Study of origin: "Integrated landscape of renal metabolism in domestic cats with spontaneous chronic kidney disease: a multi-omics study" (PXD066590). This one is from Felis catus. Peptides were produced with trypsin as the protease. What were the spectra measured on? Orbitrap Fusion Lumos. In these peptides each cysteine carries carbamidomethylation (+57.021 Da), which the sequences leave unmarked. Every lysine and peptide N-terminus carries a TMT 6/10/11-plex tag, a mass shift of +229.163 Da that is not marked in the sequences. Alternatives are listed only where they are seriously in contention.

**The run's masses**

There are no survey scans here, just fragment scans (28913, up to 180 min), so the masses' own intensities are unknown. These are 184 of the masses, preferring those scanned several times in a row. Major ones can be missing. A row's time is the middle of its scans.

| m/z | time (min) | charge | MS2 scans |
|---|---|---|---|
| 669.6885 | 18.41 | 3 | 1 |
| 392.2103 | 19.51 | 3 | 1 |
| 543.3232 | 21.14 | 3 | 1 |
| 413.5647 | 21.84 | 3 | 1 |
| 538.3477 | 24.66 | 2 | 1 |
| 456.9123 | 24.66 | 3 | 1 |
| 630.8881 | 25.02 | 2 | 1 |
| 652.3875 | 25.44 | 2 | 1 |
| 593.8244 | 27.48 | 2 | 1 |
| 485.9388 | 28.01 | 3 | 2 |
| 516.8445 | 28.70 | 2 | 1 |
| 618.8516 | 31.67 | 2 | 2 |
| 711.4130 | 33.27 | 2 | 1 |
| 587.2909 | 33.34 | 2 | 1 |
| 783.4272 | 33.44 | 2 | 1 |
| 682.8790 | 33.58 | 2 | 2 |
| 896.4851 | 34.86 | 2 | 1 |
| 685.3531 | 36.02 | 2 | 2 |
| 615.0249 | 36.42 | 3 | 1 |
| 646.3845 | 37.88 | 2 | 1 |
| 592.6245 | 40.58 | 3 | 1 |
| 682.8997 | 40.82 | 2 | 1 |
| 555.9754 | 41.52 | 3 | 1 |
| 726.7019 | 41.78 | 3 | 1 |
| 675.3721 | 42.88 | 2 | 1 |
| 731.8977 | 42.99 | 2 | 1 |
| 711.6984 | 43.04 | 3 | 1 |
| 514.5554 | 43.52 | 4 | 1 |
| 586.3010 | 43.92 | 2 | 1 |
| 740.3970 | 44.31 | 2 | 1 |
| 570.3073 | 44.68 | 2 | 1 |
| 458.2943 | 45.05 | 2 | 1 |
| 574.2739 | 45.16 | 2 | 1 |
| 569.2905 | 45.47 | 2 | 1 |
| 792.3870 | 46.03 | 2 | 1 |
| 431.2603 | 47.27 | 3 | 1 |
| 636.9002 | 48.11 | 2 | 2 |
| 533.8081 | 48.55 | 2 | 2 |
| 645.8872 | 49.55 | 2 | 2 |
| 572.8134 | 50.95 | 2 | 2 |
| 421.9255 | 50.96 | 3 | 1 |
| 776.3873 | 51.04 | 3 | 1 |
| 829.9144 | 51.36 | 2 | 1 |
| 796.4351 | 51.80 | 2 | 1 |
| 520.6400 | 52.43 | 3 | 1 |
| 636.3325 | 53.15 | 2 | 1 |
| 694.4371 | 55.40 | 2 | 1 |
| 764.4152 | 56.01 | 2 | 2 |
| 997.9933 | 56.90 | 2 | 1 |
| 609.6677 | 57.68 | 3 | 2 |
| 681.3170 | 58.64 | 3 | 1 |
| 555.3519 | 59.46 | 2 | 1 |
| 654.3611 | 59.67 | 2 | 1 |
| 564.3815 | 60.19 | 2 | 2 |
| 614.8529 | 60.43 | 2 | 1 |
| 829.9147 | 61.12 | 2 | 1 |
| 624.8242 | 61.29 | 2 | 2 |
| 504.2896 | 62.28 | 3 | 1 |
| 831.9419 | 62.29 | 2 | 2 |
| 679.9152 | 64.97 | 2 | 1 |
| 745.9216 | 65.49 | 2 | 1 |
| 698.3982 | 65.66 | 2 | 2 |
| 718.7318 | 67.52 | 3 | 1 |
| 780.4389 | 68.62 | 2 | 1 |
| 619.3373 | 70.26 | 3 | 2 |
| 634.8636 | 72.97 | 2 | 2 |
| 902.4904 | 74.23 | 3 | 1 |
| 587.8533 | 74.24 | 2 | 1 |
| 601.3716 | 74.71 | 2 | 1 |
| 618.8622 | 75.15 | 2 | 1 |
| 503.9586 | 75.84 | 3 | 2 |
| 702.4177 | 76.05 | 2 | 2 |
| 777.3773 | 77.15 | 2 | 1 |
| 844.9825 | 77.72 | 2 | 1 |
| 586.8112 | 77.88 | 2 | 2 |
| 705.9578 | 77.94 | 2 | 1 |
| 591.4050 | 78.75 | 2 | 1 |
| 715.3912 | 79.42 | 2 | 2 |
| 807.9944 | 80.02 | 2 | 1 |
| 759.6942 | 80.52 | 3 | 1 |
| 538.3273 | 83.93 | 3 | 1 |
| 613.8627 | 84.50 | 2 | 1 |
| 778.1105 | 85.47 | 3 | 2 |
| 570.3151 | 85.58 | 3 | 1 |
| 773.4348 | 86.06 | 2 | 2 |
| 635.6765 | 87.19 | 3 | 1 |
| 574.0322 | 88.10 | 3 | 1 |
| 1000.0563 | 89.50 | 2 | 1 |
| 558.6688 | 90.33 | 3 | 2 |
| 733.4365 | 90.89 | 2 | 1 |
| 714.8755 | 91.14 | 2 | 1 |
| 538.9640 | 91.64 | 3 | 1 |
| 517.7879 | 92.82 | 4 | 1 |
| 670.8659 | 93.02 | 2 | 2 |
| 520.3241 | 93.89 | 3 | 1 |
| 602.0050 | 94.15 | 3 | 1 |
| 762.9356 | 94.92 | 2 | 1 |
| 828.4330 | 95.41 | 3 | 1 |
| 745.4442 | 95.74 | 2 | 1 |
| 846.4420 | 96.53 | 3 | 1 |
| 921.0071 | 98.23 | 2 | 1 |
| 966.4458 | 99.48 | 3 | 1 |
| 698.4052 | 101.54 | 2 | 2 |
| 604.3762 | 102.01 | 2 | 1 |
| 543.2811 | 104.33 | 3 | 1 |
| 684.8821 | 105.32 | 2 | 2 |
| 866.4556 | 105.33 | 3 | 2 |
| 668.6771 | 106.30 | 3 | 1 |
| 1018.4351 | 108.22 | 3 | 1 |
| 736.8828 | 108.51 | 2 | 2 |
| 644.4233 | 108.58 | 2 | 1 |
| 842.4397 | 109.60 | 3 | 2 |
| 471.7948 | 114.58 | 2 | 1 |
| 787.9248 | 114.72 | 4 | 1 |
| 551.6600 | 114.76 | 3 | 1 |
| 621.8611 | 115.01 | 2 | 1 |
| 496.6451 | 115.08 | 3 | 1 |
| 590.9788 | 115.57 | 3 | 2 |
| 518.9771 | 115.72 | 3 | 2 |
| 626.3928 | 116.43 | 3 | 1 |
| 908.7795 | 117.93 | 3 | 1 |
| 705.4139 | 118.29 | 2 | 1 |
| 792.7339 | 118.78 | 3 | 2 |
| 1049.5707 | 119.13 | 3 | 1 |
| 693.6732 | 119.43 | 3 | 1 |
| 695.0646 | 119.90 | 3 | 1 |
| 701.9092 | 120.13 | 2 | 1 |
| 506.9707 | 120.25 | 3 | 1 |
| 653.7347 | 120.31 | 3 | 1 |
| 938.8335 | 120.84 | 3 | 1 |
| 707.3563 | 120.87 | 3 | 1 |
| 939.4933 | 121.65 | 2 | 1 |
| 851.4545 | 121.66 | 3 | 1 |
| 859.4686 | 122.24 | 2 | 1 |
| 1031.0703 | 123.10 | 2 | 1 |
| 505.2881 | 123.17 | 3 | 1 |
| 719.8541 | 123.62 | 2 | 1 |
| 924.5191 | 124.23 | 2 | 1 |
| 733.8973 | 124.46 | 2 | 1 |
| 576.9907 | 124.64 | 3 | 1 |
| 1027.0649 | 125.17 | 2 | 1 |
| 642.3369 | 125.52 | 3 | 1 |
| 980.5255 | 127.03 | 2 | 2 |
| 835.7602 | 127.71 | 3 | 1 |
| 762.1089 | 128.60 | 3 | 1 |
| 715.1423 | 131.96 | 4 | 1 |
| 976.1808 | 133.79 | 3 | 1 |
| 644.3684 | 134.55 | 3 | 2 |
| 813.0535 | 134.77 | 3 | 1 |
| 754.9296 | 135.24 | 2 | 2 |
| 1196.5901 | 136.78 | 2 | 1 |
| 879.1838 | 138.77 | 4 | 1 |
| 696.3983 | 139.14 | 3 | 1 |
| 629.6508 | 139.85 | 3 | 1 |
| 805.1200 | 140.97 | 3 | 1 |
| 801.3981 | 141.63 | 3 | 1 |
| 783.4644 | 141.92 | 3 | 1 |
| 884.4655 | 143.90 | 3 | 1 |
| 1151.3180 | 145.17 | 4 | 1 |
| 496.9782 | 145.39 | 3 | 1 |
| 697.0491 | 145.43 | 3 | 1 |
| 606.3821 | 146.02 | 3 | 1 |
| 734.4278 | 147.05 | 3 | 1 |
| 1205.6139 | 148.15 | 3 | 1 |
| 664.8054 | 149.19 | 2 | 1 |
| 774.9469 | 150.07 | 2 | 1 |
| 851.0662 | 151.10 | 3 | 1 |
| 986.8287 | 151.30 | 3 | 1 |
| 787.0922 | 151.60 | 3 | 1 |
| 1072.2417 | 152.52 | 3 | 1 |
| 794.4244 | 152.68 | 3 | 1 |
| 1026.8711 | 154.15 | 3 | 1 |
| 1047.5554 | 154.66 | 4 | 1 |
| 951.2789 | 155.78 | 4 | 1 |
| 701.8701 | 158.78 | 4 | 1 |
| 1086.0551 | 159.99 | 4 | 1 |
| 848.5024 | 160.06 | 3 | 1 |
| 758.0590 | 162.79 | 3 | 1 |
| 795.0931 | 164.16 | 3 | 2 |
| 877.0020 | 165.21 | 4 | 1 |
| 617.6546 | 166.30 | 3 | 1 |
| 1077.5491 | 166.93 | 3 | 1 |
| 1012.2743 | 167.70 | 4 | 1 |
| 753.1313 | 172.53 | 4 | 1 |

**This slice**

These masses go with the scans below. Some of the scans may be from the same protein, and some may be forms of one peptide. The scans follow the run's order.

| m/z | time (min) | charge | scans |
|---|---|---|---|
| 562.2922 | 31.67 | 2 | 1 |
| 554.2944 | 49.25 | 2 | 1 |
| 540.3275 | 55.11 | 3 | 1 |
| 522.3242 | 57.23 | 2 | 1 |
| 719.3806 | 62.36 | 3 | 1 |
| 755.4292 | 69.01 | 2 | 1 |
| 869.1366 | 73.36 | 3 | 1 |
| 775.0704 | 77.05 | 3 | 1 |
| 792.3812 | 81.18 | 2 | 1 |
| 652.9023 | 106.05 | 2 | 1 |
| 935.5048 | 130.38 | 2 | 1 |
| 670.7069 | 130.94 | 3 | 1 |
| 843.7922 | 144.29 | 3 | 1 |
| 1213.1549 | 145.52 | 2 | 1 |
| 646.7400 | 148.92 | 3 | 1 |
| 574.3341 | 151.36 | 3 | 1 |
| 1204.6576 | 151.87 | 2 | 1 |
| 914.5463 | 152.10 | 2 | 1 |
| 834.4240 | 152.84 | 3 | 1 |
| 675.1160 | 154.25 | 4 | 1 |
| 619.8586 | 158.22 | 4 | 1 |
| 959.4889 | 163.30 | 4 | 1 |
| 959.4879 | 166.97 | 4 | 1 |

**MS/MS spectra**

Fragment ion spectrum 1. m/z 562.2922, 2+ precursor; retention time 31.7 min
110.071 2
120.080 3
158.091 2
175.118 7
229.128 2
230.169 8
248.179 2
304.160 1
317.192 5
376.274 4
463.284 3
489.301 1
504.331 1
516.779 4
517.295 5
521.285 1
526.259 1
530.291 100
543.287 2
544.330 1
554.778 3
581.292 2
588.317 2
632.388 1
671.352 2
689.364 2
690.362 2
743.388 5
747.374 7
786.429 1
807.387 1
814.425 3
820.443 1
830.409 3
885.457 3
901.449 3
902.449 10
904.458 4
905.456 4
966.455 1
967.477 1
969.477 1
Peak identities:
| m/z | ion |
|---|---|
| 530.291 | precursor-CH4SO++ |
| 230.169 | whole tag |
| 175.118 | y1 |
| 747.374 | y7 |
| 743.388 | b5-CH4SO |
| 517.295 | b3-CH4SO |
| 317.192 | y3 |
| 814.425 | b6-CH4SO |
| 120.080 | imm. F |
| 885.457 | b7-CH4SO |
| 581.292 | b3 |
| 543.287 | y5 |
| 229.128 | y2-NH3 |
| 158.091 | y1-NH3 |
| 807.387 | b5 |
| 526.259 | y5-NH3 |
Possible sequences: {"M[Oxidation]GFPEAAR": "high, 99%"}

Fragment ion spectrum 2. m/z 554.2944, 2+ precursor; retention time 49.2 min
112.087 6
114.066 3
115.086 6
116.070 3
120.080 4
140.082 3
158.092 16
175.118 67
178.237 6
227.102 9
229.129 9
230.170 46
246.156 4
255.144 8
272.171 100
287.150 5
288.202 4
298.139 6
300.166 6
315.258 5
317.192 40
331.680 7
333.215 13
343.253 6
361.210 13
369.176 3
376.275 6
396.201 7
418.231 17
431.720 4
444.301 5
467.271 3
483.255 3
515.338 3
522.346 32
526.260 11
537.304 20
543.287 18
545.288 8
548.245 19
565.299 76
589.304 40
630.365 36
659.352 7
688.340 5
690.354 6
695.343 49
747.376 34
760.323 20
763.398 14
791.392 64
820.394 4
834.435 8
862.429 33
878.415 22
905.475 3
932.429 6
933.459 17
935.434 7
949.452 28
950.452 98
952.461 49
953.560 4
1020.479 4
Relative to scan 1, the neutral mass is about 16.00 Da lighter. Shared peaks include that scan's y1, y3, y5 and y7. Moved by the same mass: that scan's b3 to 565.299, b5 to 791.392.
Peak identities:
| m/z | ion |
|---|---|
| 565.299 | b3 |
| 175.118 | y1 |
| 791.392 | b5 |
| 230.170 | whole tag |
| 317.192 | y3 |
| 747.376 | y7 |
| 862.429 | b6 |
| 537.304 | a3 |
| 543.287 | y5 |
| 418.231 | b2 |
| 933.459 | b7 |
| 158.092 | y1-NH3 |
| 763.398 | a5 |
| 361.210 | b1 |
| 333.215 | a1 |
| 526.260 | y5-NH3 |
| 229.129 | y2-NH3 |
| 545.288 | precursor-H2O++ |
| 834.435 | a6 |
| 298.139 | internal-PEA |
| 112.087 | imm. R-NH3 |
| 300.166 | y3-NH3 |
| 690.354 | y6 |
| 246.156 | y2 |
| 120.080 | imm. F |
| 369.176 | internal-PEAA |
| 905.475 | a7 |
Possible sequences: {"MGFPEAAR": "high, 99%"}

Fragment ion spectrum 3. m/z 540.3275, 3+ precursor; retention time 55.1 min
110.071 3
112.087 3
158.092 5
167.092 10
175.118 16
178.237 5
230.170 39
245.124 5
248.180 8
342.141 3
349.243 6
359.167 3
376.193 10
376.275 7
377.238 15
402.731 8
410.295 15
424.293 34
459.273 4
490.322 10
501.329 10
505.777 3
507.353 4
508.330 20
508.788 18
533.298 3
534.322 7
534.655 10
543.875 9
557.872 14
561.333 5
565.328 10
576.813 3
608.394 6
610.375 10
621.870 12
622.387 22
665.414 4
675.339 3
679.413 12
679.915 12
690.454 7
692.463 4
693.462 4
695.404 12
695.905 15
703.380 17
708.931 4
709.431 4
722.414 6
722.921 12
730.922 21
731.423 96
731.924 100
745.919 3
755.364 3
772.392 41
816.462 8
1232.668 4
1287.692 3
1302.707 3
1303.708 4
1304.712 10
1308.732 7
Peak identities:
| m/z | ion |
|---|---|
| 772.392 | y7 |
| 230.170 | whole tag |
| 424.293 | b3++ |
| 622.387 | b7++ |
| 175.118 | y1 |
| 377.238 | b1 |
| 557.872 | b6++ |
| 679.915 | b8++ M+1 |
| 621.870 | y9++ |
| 679.413 | b8++ |
| 534.655 | precursor-NH3+++ |
| 501.329 | b5++ |
| 490.322 | b2 |
| 376.193 | y3 |
| 565.328 | y8++ |
| 534.322 | precursor-H2O+++ |
| 349.243 | a1 |
| 158.092 | y1-NH3 |
| 245.124 | y2-NH3 |
| 112.087 | imm. R-NH3 |
| 755.364 | y7-NH3 |
| 675.339 | y6 |
| 359.167 | y3-NH3 |
Possible sequences: {"FLKPGLENSR": "high, 99%"}

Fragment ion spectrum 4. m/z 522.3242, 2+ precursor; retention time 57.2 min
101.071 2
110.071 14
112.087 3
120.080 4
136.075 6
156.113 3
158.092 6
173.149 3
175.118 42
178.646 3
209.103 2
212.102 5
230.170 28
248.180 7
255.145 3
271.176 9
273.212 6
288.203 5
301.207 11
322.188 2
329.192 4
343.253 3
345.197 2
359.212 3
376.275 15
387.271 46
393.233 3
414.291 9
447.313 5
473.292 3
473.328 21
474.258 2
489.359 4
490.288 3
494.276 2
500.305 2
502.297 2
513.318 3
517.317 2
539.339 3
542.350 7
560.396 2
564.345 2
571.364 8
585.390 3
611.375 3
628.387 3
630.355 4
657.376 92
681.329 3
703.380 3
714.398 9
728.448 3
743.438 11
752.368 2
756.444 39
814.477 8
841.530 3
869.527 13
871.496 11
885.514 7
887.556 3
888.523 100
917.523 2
Peak identities:
| m/z | ion |
|---|---|
| 657.376 | b4 |
| 387.271 | y3 |
| 175.118 | y1 |
| 756.444 | b5 |
| 230.170 | whole tag |
| 869.527 | b6 |
| 271.176 | y2-NH3 |
| 414.291 | b2 |
| 542.350 | b3 |
| 158.092 | y1-NH3 |
| 288.203 | y2 |
| 630.355 | y5 |
| 112.087 | imm. R-NH3 |
| 841.530 | a6 |
| 343.253 | b1 |
| 513.318 | precursor-H2O++ |
| 728.448 | a5 |
| 101.071 | imm. Q |
| 502.297 | y4 |
Possible sequences: {"IAQDVLR": "high, 98%"}

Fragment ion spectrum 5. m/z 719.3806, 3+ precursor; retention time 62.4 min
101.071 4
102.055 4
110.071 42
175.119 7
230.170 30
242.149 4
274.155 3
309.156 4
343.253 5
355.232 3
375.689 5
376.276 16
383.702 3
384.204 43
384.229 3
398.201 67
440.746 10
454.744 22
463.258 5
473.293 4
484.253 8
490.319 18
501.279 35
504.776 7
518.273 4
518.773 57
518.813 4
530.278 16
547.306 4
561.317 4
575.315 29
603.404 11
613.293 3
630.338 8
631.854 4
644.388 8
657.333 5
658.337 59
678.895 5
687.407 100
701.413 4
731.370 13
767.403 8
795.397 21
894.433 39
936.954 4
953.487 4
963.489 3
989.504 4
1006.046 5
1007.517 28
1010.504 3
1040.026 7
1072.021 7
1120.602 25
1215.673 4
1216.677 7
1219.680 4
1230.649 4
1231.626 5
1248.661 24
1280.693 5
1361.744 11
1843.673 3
Peak identities:
| m/z | ion |
|---|---|
| 398.201 | b5++ |
| 658.337 | b4 |
| 518.773 | b7++ |
| 110.071 | imm. H |
| 894.433 | y8 |
| 501.279 | y5 |
| 230.170 | whole tag |
| 575.315 | b8++ |
| 1007.517 | y9 |
| 1120.602 | y10 |
| 1248.661 | y11 |
| 454.744 | b6++ |
| 795.397 | b5 |
| 530.278 | b3 |
| 731.370 | y7 |
| 1361.744 | y12 |
| 630.338 | a4 |
| 484.253 | y5-NH3 |
| 767.403 | a5 |
| 175.119 | y1 |
| 1231.626 | y11-NH3 |
| 989.504 | y9-H2O |
| 242.149 | internal-IQ |
| 102.055 | imm. E |
| 631.854 | b9++ |
| 1230.649 | y11-H2O |
| 101.071 | imm. Q |
| 613.293 | y6-NH3 |
| 355.232 | internal-IQL |
Possible sequences: {"DGQQHIQLLYTEPGATR": "high, 99%"}

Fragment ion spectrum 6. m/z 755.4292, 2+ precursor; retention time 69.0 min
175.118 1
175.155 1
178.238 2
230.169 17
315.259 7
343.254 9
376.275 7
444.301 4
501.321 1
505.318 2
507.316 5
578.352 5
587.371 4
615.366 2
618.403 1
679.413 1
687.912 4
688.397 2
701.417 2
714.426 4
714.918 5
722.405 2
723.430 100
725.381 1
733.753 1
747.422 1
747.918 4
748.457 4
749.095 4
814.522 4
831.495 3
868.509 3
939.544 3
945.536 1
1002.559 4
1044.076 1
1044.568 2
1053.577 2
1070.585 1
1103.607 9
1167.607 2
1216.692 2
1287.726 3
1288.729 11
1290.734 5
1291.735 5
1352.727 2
Peak identities:
| m/z | ion |
|---|---|
| 723.430 | precursor-CH4SO++ |
| 230.169 | whole tag |
| 1103.607 | y9-CH4SO |
| 343.254 | b1 |
| 376.275 | y1 |
| 315.259 | a1 |
| 578.352 | y3 |
| 507.316 | y2 |
| 748.457 | y5 |
| 587.371 | a4 |
| 444.301 | b2 |
| 1002.559 | y8-CH4SO |
| 868.509 | b7-CH4SO |
| 939.544 | b8-CH4SO |
| 831.495 | y6-CH4SO |
| 615.366 | b4 |
| 1167.607 | y9 |
| 501.321 | b3 |
| 1070.585 | b9-CH4SO |
| 945.536 | y7-CH4SO |
Possible sequences: {"ITGNM[Oxidation]GLAMK": "high, 99%"}

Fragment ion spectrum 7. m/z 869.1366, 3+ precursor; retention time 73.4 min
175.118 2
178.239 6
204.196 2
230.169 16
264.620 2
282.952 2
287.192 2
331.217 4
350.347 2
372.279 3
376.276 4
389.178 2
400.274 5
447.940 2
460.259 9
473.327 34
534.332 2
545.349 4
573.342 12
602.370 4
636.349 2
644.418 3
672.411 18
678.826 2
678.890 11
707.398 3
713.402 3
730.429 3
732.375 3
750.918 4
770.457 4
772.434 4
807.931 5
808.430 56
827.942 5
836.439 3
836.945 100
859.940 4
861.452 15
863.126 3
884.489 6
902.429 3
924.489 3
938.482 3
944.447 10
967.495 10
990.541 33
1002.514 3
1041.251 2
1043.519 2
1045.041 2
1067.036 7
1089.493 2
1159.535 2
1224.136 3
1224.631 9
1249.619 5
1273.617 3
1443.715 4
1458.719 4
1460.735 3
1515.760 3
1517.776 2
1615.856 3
Peak identities:
| m/z | ion |
|---|---|
| 808.430 | b11++ |
| 473.327 | y2 |
| 990.541 | y6 |
| 672.411 | b4 |
| 230.169 | whole tag |
| 861.452 | y11++ |
| 573.342 | b3 |
| 678.890 | b8++ |
| 967.495 | y13++ |
| 460.259 | b2 |
| 1067.036 | b15++ |
| 884.489 | b6 |
| 1249.619 | y9 |
| 376.276 | y1 |
| 602.370 | y3 |
| 545.349 | a3 |
| 331.217 | b1 |
| 750.918 | b10++ |
| 713.402 | y4-NH3 |
| 730.429 | y4 |
| 1002.514 | b14++ |
| 938.482 | b13++ |
| 1615.856 | b11 |
| 644.418 | a4 |
| 863.126 | precursor-H2O+++ |
| 707.398 | b9++ |
| 389.178 | internal-PYQ |
Possible sequences: {"TEIVPDKDGSDPYQEPK": "high, 99%"}

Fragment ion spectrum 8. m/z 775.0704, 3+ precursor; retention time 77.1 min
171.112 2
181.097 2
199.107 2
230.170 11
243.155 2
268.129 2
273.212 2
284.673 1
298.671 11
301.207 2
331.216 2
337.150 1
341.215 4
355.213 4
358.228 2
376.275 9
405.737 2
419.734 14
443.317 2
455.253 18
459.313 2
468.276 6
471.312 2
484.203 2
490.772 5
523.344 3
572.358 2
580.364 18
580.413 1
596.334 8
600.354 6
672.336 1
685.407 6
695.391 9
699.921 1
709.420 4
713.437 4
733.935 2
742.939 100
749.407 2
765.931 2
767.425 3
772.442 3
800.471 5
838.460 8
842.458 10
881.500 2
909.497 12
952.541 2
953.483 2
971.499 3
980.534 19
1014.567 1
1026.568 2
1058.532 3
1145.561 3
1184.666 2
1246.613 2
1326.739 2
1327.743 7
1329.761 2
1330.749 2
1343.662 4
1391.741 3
Peak identities:
| m/z | ion |
|---|---|
| 980.534 | b7 |
| 455.253 | b6++ |
| 580.364 | y3 |
| 419.734 | b5++ |
| 909.497 | b6 |
| 298.671 | b3++ |
| 230.170 | whole tag |
| 842.458 | y5 |
| 376.275 | y1 |
| 695.391 | y4 |
| 838.460 | b5 |
| 596.334 | b3 |
| 468.276 | b2 |
| 490.772 | b7++ |
| 1343.662 | y10 |
| 709.420 | b4 |
| 355.213 | b4++ |
| 523.344 | y2 |
| 971.499 | y6 |
| 1145.561 | y8 |
| 1058.532 | y7 |
| 199.107 | internal-PT |
| 171.112 | internal-PT-CO |
| 1246.613 | y9 |
| 952.541 | a7 |
| 881.500 | a6 |
| 181.097 | internal-PT-H2O |
| 331.216 | b1 |
| 953.483 | y6-H2O |
| 672.336 | y10++ |
Possible sequences: {"THQIEAAPTSSEFDGFK": "high, 99%"}

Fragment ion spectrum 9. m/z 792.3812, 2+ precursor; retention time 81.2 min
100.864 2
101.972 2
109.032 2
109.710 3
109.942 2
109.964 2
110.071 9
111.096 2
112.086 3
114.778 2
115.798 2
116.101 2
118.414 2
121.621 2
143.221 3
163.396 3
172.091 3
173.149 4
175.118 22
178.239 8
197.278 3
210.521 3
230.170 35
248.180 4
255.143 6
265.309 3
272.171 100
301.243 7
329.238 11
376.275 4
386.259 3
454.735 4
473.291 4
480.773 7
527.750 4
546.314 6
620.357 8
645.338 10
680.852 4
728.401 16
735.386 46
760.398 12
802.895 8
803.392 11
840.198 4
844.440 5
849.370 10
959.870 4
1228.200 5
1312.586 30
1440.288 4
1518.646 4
Peak identities:
| m/z | ion |
|---|---|
| 272.171 | y2 |
| 735.386 | b5 |
| 230.170 | whole tag |
| 1312.586 | b10 |
| 175.118 | y1 |
| 329.238 | b1 |
| 849.370 | y7 |
| 620.357 | b4 |
| 301.243 | a1 |
| 255.143 | y2-NH3 |
| 473.291 | b3 |
| 386.259 | b2 |
| 112.086 | imm. R-NH3 |
Possible sequences: {"VGSFDPYSDDPR": "high, 99%"}

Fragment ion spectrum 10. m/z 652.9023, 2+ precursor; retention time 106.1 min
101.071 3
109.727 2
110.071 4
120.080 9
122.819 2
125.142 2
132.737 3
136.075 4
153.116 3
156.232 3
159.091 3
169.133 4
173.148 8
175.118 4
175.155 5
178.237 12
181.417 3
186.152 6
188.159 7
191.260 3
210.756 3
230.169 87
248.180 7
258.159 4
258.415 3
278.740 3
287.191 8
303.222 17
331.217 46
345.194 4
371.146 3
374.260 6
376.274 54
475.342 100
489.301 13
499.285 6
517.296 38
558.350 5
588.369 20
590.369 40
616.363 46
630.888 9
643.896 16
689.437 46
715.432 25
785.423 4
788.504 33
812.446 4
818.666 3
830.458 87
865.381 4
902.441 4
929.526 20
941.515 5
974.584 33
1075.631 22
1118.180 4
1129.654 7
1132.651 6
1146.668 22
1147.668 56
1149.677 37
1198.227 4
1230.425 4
Peak identities:
| m/z | ion |
|---|---|
| 475.342 | y2 |
| 830.458 | b5 |
| 230.169 | whole tag |
| 376.274 | y1 |
| 616.363 | b3 |
| 331.217 | b1 |
| 689.437 | y4 |
| 590.369 | y3 |
| 517.296 | b2 |
| 974.584 | y6 |
| 788.504 | y5 |
| 715.432 | b4 |
| 588.369 | a3 |
| 929.526 | b6 |
| 303.222 | a1 |
| 643.896 | precursor-H2O++ |
| 489.301 | a2 |
| 499.285 | b2-H2O |
| 812.446 | b5-H2O |
| 159.091 | imm. W |
Possible sequences: {"TWVVDVK": "high, 99%"}

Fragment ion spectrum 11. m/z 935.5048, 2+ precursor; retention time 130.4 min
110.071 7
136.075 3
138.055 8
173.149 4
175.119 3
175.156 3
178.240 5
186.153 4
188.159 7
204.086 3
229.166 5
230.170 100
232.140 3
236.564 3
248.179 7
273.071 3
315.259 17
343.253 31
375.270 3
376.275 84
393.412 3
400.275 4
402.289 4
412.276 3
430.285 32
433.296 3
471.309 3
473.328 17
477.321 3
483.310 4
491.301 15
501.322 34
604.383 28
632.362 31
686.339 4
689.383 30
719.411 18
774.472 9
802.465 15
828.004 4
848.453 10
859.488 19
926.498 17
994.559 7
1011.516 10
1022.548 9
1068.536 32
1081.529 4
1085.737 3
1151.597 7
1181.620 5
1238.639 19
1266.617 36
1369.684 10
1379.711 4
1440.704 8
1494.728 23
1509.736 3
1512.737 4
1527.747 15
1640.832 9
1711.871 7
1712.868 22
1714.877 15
Peak identities:
| m/z | ion |
|---|---|
| 230.170 | whole tag |
| 376.275 | y1 |
| 1266.617 | b10 |
| 501.322 | b3 |
| 1068.536 | y7 |
| 430.285 | b2 |
| 632.362 | b4 |
| 343.253 | b1 |
| 689.383 | b5 |
| 604.383 | y3 |
| 1494.728 | b12 |
| 1238.639 | y9 |
| 859.488 | b7 |
| 719.411 | y4 |
| 473.328 | a3 |
| 315.259 | a1 |
| 926.498 | precursor-H2O++ |
| 491.301 | y2 |
| 802.465 | b6 |
| 1527.747 | y12 |
| 848.453 | y5 |
| 1011.516 | y6 |
| 1369.684 | y10 |
| 1022.548 | b8 |
| 774.472 | a6 |
| 1151.597 | b9 |
| 994.559 | a8 |
| 1181.620 | y8 |
| 1379.711 | b11 |
| 483.310 | b3-H2O |
| 402.289 | a2 |
| 1509.736 | y12-H2O |
| 136.075 | imm. Y |
| 412.276 | b2-H2O |
Possible sequences: {"LSAMGLGYEDIDK": "high, 99%"}

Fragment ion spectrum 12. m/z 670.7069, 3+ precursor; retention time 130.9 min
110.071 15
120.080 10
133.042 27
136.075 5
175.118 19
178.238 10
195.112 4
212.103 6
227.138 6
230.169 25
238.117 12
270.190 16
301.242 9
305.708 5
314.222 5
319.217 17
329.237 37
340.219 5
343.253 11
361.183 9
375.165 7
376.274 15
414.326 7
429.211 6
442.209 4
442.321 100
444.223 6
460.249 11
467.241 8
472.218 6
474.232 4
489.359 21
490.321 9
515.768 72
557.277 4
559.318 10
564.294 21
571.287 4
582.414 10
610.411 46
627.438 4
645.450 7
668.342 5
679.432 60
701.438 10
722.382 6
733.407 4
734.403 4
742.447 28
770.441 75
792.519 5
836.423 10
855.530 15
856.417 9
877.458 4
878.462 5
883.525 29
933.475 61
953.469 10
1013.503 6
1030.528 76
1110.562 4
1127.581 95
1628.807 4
Peak identities:
| m/z | ion |
|---|---|
| 442.321 | b2 |
| 1127.581 | y10 |
| 1030.528 | y9 |
| 770.441 | b5 |
| 515.768 | y9++ |
| 933.475 | y8 |
| 610.411 | b4 |
| 329.237 | b1 |
| 883.525 | b6 |
| 742.447 | a5 |
| 133.042 | imm. C(cam) |
| 230.169 | whole tag |
| 564.294 | y10++ |
| 175.118 | y1 |
| 855.530 | a6 |
| 460.249 | y4 |
| 836.423 | y7 |
| 559.318 | y5 |
| 582.414 | a4 |
| 361.183 | y3 |
| 301.242 | a1 |
| 467.241 | y8++ |
| 375.165 | internal-PNY |
| 414.326 | a2 |
| 722.382 | y6 |
| 212.103 | internal-PN |
| 1013.503 | y9-NH3 |
| 472.218 | internal-PPNY |
| 136.075 | imm. Y |
| 668.342 | internal-PPPNYV |
| 1110.562 | y10-NH3 |
| 571.287 | internal-PPNYV |
| 195.112 | internal-PP |
| 474.232 | internal-PNYV |
| 442.209 | internal-IPAC |
Possible sequences: {"VIPACLPPPNYVVADR": "high, 99%"}

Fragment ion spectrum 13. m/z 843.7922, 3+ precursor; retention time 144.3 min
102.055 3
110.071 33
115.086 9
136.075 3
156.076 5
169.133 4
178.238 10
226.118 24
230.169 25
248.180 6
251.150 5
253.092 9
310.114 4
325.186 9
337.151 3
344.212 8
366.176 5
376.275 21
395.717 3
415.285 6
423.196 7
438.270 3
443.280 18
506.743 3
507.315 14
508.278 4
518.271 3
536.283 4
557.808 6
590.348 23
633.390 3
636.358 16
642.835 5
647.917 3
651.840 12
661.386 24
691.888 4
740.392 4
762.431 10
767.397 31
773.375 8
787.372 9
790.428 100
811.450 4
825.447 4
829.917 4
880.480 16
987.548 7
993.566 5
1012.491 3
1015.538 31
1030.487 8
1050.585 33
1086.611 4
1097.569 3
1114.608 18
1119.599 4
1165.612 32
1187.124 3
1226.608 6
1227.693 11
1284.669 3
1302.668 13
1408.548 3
Peak identities:
| m/z | ion |
|---|---|
| 790.428 | b5 |
| 1050.585 | y7 |
| 110.071 | imm. H |
| 1165.612 | y8 |
| 1015.538 | b7 |
| 767.397 | y4 |
| 230.169 | whole tag |
| 226.118 | internal-PQ |
| 661.386 | b4 |
| 590.348 | b3 |
| 376.275 | y1 |
| 443.280 | b2 |
| 1114.608 | b8 |
| 880.480 | y5 |
| 636.358 | y3 |
| 507.315 | y2 |
| 1302.668 | y9 |
| 651.840 | y9++ |
| 1227.693 | b9 |
| 762.431 | a5 |
| 325.186 | internal-PQV |
| 253.092 | internal-HN[Deamidated] |
| 344.212 | b1 |
| 987.548 | a7 |
| 423.196 | internal-LHN[Deamidated]G |
| 415.285 | a2 |
| 642.835 | y9-H2O++ |
| 251.150 | internal-LH |
| 993.566 | y6 |
| 366.176 | internal-LHN[Deamidated] |
| 1086.611 | a8 |
| 740.392 | b11++ |
| 825.447 | b13++ |
| 310.114 | internal-HN[Deamidated]G |
| 438.270 | internal-PQVL |
| 633.390 | a4 |
| 1284.669 | y9-H2O |
| 102.055 | imm. E |
Possible sequences: {"NVFAEPQVLHN[Deamidated]GLIMEMK": "high, 99%"}

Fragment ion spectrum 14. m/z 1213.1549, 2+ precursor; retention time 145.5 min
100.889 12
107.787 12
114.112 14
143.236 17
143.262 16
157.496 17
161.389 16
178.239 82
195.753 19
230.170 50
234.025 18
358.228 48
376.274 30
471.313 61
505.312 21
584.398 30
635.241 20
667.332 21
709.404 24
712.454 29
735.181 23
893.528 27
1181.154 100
Peak identities:
| m/z | ion |
|---|---|
| 471.313 | b2 |
| 230.170 | whole tag |
| 358.228 | b1 |
| 376.274 | y1 |
| 584.398 | b3 |
| 712.454 | b4 |
| 893.528 | y6 |
| 709.404 | y4 |
| 505.312 | y2 |
Possible sequences: {"QLIQGGM[Oxidation]ADCVLALGFEK with an M+1 precursor": "fairly high, 90%"}

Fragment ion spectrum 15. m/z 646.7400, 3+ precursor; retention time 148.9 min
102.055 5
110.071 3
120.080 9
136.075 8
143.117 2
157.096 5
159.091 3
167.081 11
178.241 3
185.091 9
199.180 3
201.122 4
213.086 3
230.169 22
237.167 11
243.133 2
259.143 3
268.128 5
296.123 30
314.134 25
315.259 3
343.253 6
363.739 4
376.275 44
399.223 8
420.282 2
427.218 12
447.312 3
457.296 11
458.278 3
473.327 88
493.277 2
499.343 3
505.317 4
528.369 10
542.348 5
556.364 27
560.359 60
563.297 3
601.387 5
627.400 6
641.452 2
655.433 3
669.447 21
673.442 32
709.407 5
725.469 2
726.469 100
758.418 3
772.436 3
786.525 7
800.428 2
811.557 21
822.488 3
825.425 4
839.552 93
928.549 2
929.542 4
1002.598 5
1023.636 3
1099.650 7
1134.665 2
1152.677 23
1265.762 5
Peak identities:
| m/z | ion |
|---|---|
| 726.469 | b5 |
| 839.552 | b6 |
| 473.327 | y2 |
| 560.359 | y3 |
| 376.275 | y1 |
| 673.442 | y4 |
| 296.123 | internal-PSE-H2O |
| 556.364 | b3 |
| 314.134 | internal-PSE |
| 1152.677 | b9 |
| 230.169 | whole tag |
| 669.447 | b4 |
| 811.557 | a6 |
| 427.218 | internal-IPSE |
| 237.167 | y2++ |
| 457.296 | b2 |
| 167.081 | internal-PS-H2O |
| 528.369 | a3 |
| 185.091 | internal-PS |
| 1099.650 | y8 |
| 786.525 | y5 |
| 343.253 | b1 |
| 542.348 | y3-H2O |
| 102.055 | imm. E |
| 1265.762 | b10 |
| 157.096 | internal-PS-CO |
| 1002.598 | y7 |
| 201.122 | internal-IS |
| 315.259 | a1 |
| 1023.636 | b8 |
| 655.433 | y4-H2O |
| 243.133 | internal-EI |
| 641.452 | a4 |
| 1134.665 | b9-H2O |
Possible sequences: {"LNVIGIPSEIISPK": "high, 99%"}

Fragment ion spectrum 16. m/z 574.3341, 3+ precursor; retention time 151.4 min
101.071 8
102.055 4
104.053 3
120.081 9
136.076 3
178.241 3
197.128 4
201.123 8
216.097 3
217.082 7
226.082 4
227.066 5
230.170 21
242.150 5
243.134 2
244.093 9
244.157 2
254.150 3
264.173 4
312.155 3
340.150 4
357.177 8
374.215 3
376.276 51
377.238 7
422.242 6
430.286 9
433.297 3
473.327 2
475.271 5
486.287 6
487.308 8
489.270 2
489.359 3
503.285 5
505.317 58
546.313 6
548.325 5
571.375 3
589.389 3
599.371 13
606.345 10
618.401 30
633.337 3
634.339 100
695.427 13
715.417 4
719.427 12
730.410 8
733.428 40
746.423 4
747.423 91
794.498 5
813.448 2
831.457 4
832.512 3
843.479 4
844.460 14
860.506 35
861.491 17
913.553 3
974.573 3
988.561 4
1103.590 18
Peak identities:
| m/z | ion |
|---|---|
| 634.339 | b3 |
| 747.423 | b4 |
| 505.317 | y2 |
| 376.276 | y1 |
| 733.428 | y4 |
| 860.506 | b5 |
| 618.401 | y3 |
| 230.170 | whole tag |
| 1103.590 | b7 |
| 861.491 | y5 |
| 844.460 | y5-NH3 |
| 719.427 | a4 |
| 606.345 | a3 |
| 120.081 | imm. F |
| 244.093 | internal-QD |
| 357.177 | internal-LQD |
| 487.308 | y2-H2O |
| 101.071 | imm. Q |
| 377.238 | b1 |
| 422.242 | y5-H2O++ |
| 242.150 | internal-LQ |
| 843.479 | b5-NH3 |
| 715.417 | y4-H2O |
| 988.561 | b6 |
| 102.055 | imm. E |
| 832.512 | a5 |
| 974.573 | y6 |
| 216.097 | internal-QD-CO |
| 243.134 | internal-EL |
| 244.157 | y2-H2O++ |
Possible sequences: {"FQELLQDLEK": "high, 99%"}

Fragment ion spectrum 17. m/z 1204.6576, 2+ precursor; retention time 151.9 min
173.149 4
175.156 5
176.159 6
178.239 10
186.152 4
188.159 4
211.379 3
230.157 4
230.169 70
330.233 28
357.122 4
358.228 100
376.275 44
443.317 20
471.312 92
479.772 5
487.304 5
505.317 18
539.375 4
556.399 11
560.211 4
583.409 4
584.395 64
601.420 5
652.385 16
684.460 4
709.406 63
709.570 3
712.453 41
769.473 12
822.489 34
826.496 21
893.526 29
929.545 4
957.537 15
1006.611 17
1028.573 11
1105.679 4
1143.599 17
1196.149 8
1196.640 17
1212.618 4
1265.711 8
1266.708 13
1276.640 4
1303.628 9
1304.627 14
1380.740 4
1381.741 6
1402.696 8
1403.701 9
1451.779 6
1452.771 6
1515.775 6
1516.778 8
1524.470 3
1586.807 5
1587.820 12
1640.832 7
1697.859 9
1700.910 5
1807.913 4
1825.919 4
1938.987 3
Peak identities:
| m/z | ion |
|---|---|
| 358.228 | b1 |
| 471.312 | b2 |
| 230.169 | whole tag |
| 584.395 | b3 |
| 709.406 | y4 |
| 376.275 | y1 |
| 712.453 | b4 |
| 822.489 | y5 |
| 893.526 | y6 |
| 330.233 | a1 |
| 826.496 | b6 |
| 443.317 | a2 |
| 505.317 | y2 |
| 1006.611 | y7 |
| 1143.599 | b9 |
| 652.385 | y3 |
| 957.537 | b7 |
| 1304.627 | b10 M+1 |
| 1266.708 | y9 M+1 |
| 769.473 | b5 |
| 556.399 | a3 |
| 1028.573 | b8 |
| 1303.628 | b10 |
| 1403.701 | b11 M+1 |
| 1265.711 | y9 |
| 1402.696 | b11 |
| 1196.149 | precursor-NH3++ |
| 1516.778 | b12 M+1 |
| 1452.771 | y11 M+1 |
| 1451.779 | y11 |
| 1381.741 | y10 M+1 |
| 1515.775 | b12 |
| 1586.807 | b13 |
| 487.304 | y2-H2O |
| 684.460 | a4 |
| 1105.679 | y8 |
| 1380.740 | y10 |
| 929.545 | a7 |
Possible sequences: {"QLIQGGMADCVLALGFEK": "high, 99%"}

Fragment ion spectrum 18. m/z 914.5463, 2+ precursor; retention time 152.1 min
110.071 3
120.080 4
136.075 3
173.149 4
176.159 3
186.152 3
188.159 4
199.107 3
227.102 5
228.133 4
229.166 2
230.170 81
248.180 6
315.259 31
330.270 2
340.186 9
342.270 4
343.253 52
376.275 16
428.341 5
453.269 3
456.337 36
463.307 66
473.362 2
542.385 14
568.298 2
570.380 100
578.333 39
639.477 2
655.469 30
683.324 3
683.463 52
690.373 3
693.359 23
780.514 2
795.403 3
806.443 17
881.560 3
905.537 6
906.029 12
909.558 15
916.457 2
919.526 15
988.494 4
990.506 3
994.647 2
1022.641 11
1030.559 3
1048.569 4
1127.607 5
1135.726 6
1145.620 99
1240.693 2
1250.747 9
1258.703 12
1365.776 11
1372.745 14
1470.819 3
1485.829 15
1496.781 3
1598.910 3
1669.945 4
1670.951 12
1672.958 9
Peak identities:
| m/z | ion |
|---|---|
| 570.380 | b3 |
| 1145.620 | y8 |
| 230.170 | whole tag |
| 463.307 | y2 |
| 683.463 | b4 |
| 343.253 | b1 |
| 578.333 | y3 |
| 456.337 | b2 |
| 315.259 | a1 |
| 655.469 | a4 |
| 693.359 | y4 |
| 806.443 | y5 |
| 376.275 | y1 |
| 919.526 | y6 |
| 909.558 | b6 |
| 1485.829 | y11 |
| 1372.745 | y10 |
| 542.385 | a3 |
| 906.029 | precursor-NH3++ |
| 1258.703 | y9 |
| 1022.641 | b7 |
| 1365.776 | b10 |
| 1250.747 | b9 |
| 340.186 | internal-LPE |
| 1135.726 | b8 |
| 905.537 | precursor-H2O++ |
| 1127.607 | y8-H2O |
| 227.102 | internal-PE |
| 428.341 | a2 |
| 1048.569 | y7 |
| 228.133 | internal-LN |
| 881.560 | a6 |
| 683.324 | internal-PELIDD |
| 1030.559 | y7-H2O |
| 199.107 | internal-PE-CO |
| 453.269 | internal-LPEL |
| 1240.693 | y9-H2O |
| 994.647 | a7 |
| 780.514 | b5 |
| 568.298 | internal-PELID |
Possible sequences: {"ILNLPELIDDSK": "high, 99%"}

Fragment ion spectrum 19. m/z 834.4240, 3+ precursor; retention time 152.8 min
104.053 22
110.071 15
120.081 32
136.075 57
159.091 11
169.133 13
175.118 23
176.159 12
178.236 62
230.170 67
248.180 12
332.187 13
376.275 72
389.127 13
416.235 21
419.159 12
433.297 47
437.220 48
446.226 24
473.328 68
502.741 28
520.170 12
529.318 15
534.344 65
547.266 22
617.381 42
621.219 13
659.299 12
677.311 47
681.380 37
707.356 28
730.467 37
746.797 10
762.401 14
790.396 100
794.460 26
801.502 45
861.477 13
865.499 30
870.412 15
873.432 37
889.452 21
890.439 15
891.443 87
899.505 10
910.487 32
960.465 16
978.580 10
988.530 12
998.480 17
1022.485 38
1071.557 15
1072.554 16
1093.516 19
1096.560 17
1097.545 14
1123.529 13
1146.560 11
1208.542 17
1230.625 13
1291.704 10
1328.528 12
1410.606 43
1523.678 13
Peak identities:
| m/z | ion |
|---|---|
| 790.396 | b5 |
| 891.443 | b6 |
| 376.275 | y1 |
| 230.170 | whole tag |
| 534.344 | y3 |
| 677.311 | b4 |
| 433.297 | y2 |
| 801.502 | y6-CH4SO |
| 1410.606 | b11 |
| 617.381 | y4-CH4SO |
| 1022.485 | b7 |
| 681.380 | y4 |
| 730.467 | y5-CH4SO |
| 873.432 | b6-H2O |
| 865.499 | y6 |
| 794.460 | y5 |
| 104.053 | imm. M |
| 416.235 | b2 |
| 1093.516 | b8 |
| 1208.542 | b9 |
| 762.401 | a5 |
| 332.187 | y4-H2O++ |
| 389.127 | internal-ADSD |
| 1523.678 | b12 |
| 419.159 | internal-TMAD |
| 659.299 | b4-H2O |
| 978.580 | y7 |
Possible sequences: {"ADCTITMADSDLLALM[Oxidation]TGK": "fairly high, 90%"}

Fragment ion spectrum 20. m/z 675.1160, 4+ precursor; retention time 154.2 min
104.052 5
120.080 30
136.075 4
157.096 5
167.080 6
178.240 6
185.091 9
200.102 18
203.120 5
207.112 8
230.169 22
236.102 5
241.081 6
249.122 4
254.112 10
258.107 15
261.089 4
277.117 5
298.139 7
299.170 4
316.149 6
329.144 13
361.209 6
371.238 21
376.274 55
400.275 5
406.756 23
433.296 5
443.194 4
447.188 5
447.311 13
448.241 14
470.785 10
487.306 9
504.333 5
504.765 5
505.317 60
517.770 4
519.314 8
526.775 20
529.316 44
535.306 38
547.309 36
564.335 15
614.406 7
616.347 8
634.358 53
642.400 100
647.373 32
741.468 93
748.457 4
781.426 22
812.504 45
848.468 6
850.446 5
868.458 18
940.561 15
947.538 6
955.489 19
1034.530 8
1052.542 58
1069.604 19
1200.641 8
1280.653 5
Peak identities:
| m/z | ion |
|---|---|
| 642.400 | b4 |
| 741.468 | b5 |
| 505.317 | y2 |
| 1052.542 | y7 |
| 376.274 | y1 |
| 634.358 | y3 |
| 812.504 | b6 |
| 529.316 | b3 |
| 120.080 | imm. F |
| 781.426 | y4 |
| 230.169 | whole tag |
| 526.775 | y7++ |
| 1069.604 | b8 |
| 955.489 | y6 |
| 200.102 | internal-AQ |
| 868.458 | y5 |
| 940.561 | b7 |
| 258.107 | internal-QE |
| 329.144 | internal-AQE |
| 487.306 | y2-H2O |
| 185.091 | internal-PS |
| 1034.530 | y7-H2O |
| 616.347 | y3-H2O |
| 614.406 | a4 |
| 298.139 | internal-VTD-H2O |
| 316.149 | internal-VTD |
| 167.080 | internal-PS-H2O |
| 400.275 | b2 |
| 157.096 | internal-PS-CO |
| 104.052 | imm. M |
| 277.117 | internal-FE |
| 1280.653 | y9 |
| 850.446 | y5-H2O |
| 249.122 | internal-FE-CO |
| 299.170 | internal-VAQ |
| 517.770 | y7-H2O++ |
Possible sequences: {"AVEIVAQEM[Oxidation]VTDLPSSFEEK with an M+1 precursor": "fairly high, 90%"}

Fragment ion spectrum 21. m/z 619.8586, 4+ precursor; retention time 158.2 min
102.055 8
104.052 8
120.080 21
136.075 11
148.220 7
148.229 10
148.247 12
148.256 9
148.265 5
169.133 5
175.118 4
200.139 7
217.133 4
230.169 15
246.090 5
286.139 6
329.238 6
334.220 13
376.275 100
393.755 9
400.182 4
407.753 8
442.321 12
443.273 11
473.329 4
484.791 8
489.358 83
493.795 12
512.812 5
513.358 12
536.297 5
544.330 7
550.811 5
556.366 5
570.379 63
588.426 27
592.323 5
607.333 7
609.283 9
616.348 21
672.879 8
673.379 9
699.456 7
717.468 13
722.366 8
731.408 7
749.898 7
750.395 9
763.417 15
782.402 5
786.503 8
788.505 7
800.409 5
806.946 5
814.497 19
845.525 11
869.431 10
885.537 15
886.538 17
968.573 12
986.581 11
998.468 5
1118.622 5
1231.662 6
Peak identities:
| m/z | ion |
|---|---|
| 376.275 | y1 |
| 489.358 | y2 |
| 570.379 | b4 |
| 588.426 | y3 |
| 120.080 | imm. F |
| 814.497 | b6 |
| 886.538 | b7 M+1 |
| 885.537 | b7 |
| 230.169 | whole tag |
| 717.468 | y4 |
| 513.358 | b3 |
| 968.573 | b8-H2O |
| 442.321 | b2 |
| 986.581 | b8 |
| 845.525 | y6 |
| 104.052 | imm. M |
| 102.055 | imm. E |
| 786.503 | a6 |
| 788.505 | y5 |
| 699.456 | y4-H2O |
| 286.139 | internal-LGD |
| 329.238 | b1 |
| 1231.662 | b10 |
| 246.090 | internal-MN |
| 400.182 | internal-NLGD |
Possible sequences: {"VLAGPFATMNLGDLGAEVIK with an M+2 precursor": "high, 99%"}

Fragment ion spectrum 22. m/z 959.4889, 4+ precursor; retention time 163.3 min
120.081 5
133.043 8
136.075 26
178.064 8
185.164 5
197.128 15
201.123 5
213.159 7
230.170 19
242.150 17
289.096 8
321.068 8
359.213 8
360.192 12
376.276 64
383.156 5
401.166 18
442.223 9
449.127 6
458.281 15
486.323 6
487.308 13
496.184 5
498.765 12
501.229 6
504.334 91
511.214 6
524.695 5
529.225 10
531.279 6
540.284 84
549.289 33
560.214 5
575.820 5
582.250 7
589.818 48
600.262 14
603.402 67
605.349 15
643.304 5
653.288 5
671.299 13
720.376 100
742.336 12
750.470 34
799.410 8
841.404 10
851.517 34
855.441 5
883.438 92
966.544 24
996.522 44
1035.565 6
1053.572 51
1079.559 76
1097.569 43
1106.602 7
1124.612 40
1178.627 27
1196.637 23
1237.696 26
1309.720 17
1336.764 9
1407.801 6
Peak identities:
| m/z | ion |
|---|---|
| 720.376 | b4 |
| 883.438 | b5 |
| 504.334 | y2 |
| 1079.559 | b7-H2O |
| 603.402 | y3 |
| 376.276 | y1 |
| 1053.572 | y7 |
| 996.522 | b6 |
| 1097.569 | b7 |
| 1124.612 | y8 |
| 750.470 | y4 |
| 851.517 | y5 |
| 1178.627 | b8-H2O |
| 136.075 | imm. Y |
| 1237.696 | y9 |
| 966.544 | y6 |
| 1196.637 | b8 |
| 230.170 | whole tag |
| 401.166 | internal-PTSD |
| 242.150 | internal-LQ |
| 1309.720 | b9 |
| 458.281 | b2 |
| 605.349 | b3 |
| 487.308 | y2-NH3 |
| 529.225 | internal-PTSDGA |
| 1336.764 | y10 |
| 359.213 | b1 |
| 133.043 | imm. C(cam) |
| 321.068 | internal-CC |
| 289.096 | internal-QC |
| 1106.602 | y8-H2O |
| 213.159 | internal-VL |
| 1035.565 | y7-H2O |
| 449.127 | internal-QCC |
| 486.323 | y2-H2O |
| 1407.801 | y11 |
| 120.081 | imm. F |
| 201.123 | internal-TV |
| 185.164 | internal-VL-CO |
| 855.441 | a5 |
Possible sequences: {"EVFDYLTVLQCCPTSDGAAAAVLASDTFVQK": "high, 99%"}

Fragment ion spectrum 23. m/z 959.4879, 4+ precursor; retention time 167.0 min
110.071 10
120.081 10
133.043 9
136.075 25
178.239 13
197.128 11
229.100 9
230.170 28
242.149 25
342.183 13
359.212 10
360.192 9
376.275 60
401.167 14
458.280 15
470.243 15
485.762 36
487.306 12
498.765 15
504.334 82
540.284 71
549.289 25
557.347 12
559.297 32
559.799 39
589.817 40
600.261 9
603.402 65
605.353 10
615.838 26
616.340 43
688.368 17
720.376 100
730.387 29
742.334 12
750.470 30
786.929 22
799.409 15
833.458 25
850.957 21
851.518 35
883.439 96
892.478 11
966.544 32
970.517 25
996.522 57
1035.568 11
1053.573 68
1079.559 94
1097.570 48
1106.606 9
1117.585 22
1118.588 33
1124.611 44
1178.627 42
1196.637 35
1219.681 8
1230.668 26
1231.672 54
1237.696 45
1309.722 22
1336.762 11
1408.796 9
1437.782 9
Same precursor as scan 22, but 4 min later. Shared peaks include that scan's y3, y4, y5, y6, y7, y8, y9 and y10.
Peak identities:
| m/z | ion |
|---|---|
| 720.376 | b4 |
| 883.439 | b5 |
| 1079.559 | b7-H2O |
| 504.334 | y2 |
| 1053.573 | y7 |
| 603.402 | y3 |
| 376.275 | y1 |
| 996.522 | b6 |
| 1097.570 | b7 |
| 1237.696 | y9 |
| 1124.611 | y8 |
| 1178.627 | b8-H2O |
| 851.518 | y5 |
| 1196.637 | b8 |
| 966.544 | y6 |
| 750.470 | y4 |
| 230.170 | whole tag |
| 242.149 | internal-LQ |
| 136.075 | imm. Y |
| 1309.722 | b9 |
| 458.280 | b2 |
| 401.167 | internal-PTSD |
| 487.306 | y2-NH3 |
| 1336.762 | y10 |
| 1035.568 | y7-H2O |
| 120.081 | imm. F |
| 359.212 | b1 |
| 605.353 | b3 |
| 133.043 | imm. C(cam) |
| 1106.606 | y8-H2O |
| 1437.782 | b10 |
| 1219.681 | y9-H2O |
Possible sequences: {"EVFDYLTVLQCCPTSDGAAAAVLASDTFVQK": "high, 99%"}

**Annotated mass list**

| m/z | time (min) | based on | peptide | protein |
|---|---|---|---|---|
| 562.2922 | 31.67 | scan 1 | M[Oxidation]GFPEAAR | SCP2 |
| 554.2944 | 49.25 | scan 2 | MGFPEAAR | SCP2 |
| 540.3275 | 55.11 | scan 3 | FLKPGLENSR | SCP2 |
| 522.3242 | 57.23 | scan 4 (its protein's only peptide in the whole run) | IAQDVLR | DDIT4L (rests on one peptide) |
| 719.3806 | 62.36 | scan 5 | DGQQHIQLLYTEPGATR | COL18A1 |
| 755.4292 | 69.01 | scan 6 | ITGNM[Oxidation]GLAMK | SCP2 |
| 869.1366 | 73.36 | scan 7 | TEIVPDKDGSDPYQEPK | PCYT2 |
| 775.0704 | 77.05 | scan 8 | THQIEAAPTSSEFDGFK | SCP2 |
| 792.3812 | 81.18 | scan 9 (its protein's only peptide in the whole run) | VGSFDPYSDDPR | LLGL2 (rests on one peptide) |
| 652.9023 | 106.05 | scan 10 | TWVVDVK | SCP2 |
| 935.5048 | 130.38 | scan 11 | LSAMGLGYEDIDK | SUGCT |
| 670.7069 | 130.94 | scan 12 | VIPACLPPPNYVVADR | PLG |
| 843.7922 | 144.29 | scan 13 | NVFAEPQVLHN[Deamidated]GLIMEMK | SUGCT |
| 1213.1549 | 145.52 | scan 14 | QLIQGGM[Oxidation]ADCVLALGFEK with an M+1 precursor | SCP2 |
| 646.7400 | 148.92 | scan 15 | LNVIGIPSEIISPK | PDPR |
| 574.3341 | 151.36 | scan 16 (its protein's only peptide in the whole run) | FQELLQDLEK | GADD45GIP1 (rests on one peptide) |
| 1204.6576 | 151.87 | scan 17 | QLIQGGMADCVLALGFEK | SCP2 |
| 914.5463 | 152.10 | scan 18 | ILNLPELIDDSK | SUGCT |
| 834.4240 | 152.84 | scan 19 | ADCTITMADSDLLALM[Oxidation]TGK | SCP2 |
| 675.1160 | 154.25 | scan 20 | AVEIVAQEM[Oxidation]VTDLPSSFEEK with an M+1 precursor | SCP2 |
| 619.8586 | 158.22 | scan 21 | VLAGPFATMNLGDLGAEVIK with an M+2 precursor | SUGCT |
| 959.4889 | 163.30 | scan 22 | EVFDYLTVLQCCPTSDGAAAAVLASDTFVQK | SCP2 |
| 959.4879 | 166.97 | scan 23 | EVFDYLTVLQCCPTSDGAAAAVLASDTFVQK | SCP2 |

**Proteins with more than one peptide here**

- Scans 1, 2, 3, 6, 8, 10, 14, 17, 19, 20, 22 and 23: 9 peptides of Sterol carrier protein 2 (SCP2, A0ABI7ZBT2). These scans cover residues 38-47, 120-137, 232-262, 269-288, 423-447, 488-494, 508-526 and 540-549 of its 562 residues.
- Scans 11, 13, 18 and 21: 4 peptides of Succinyl-CoA:glutarate-CoA transferase (SUGCT, A0ABI7XEL0). These scans cover residues 52-71, 138-150, 297-308 and 357-374 of its 438 residues.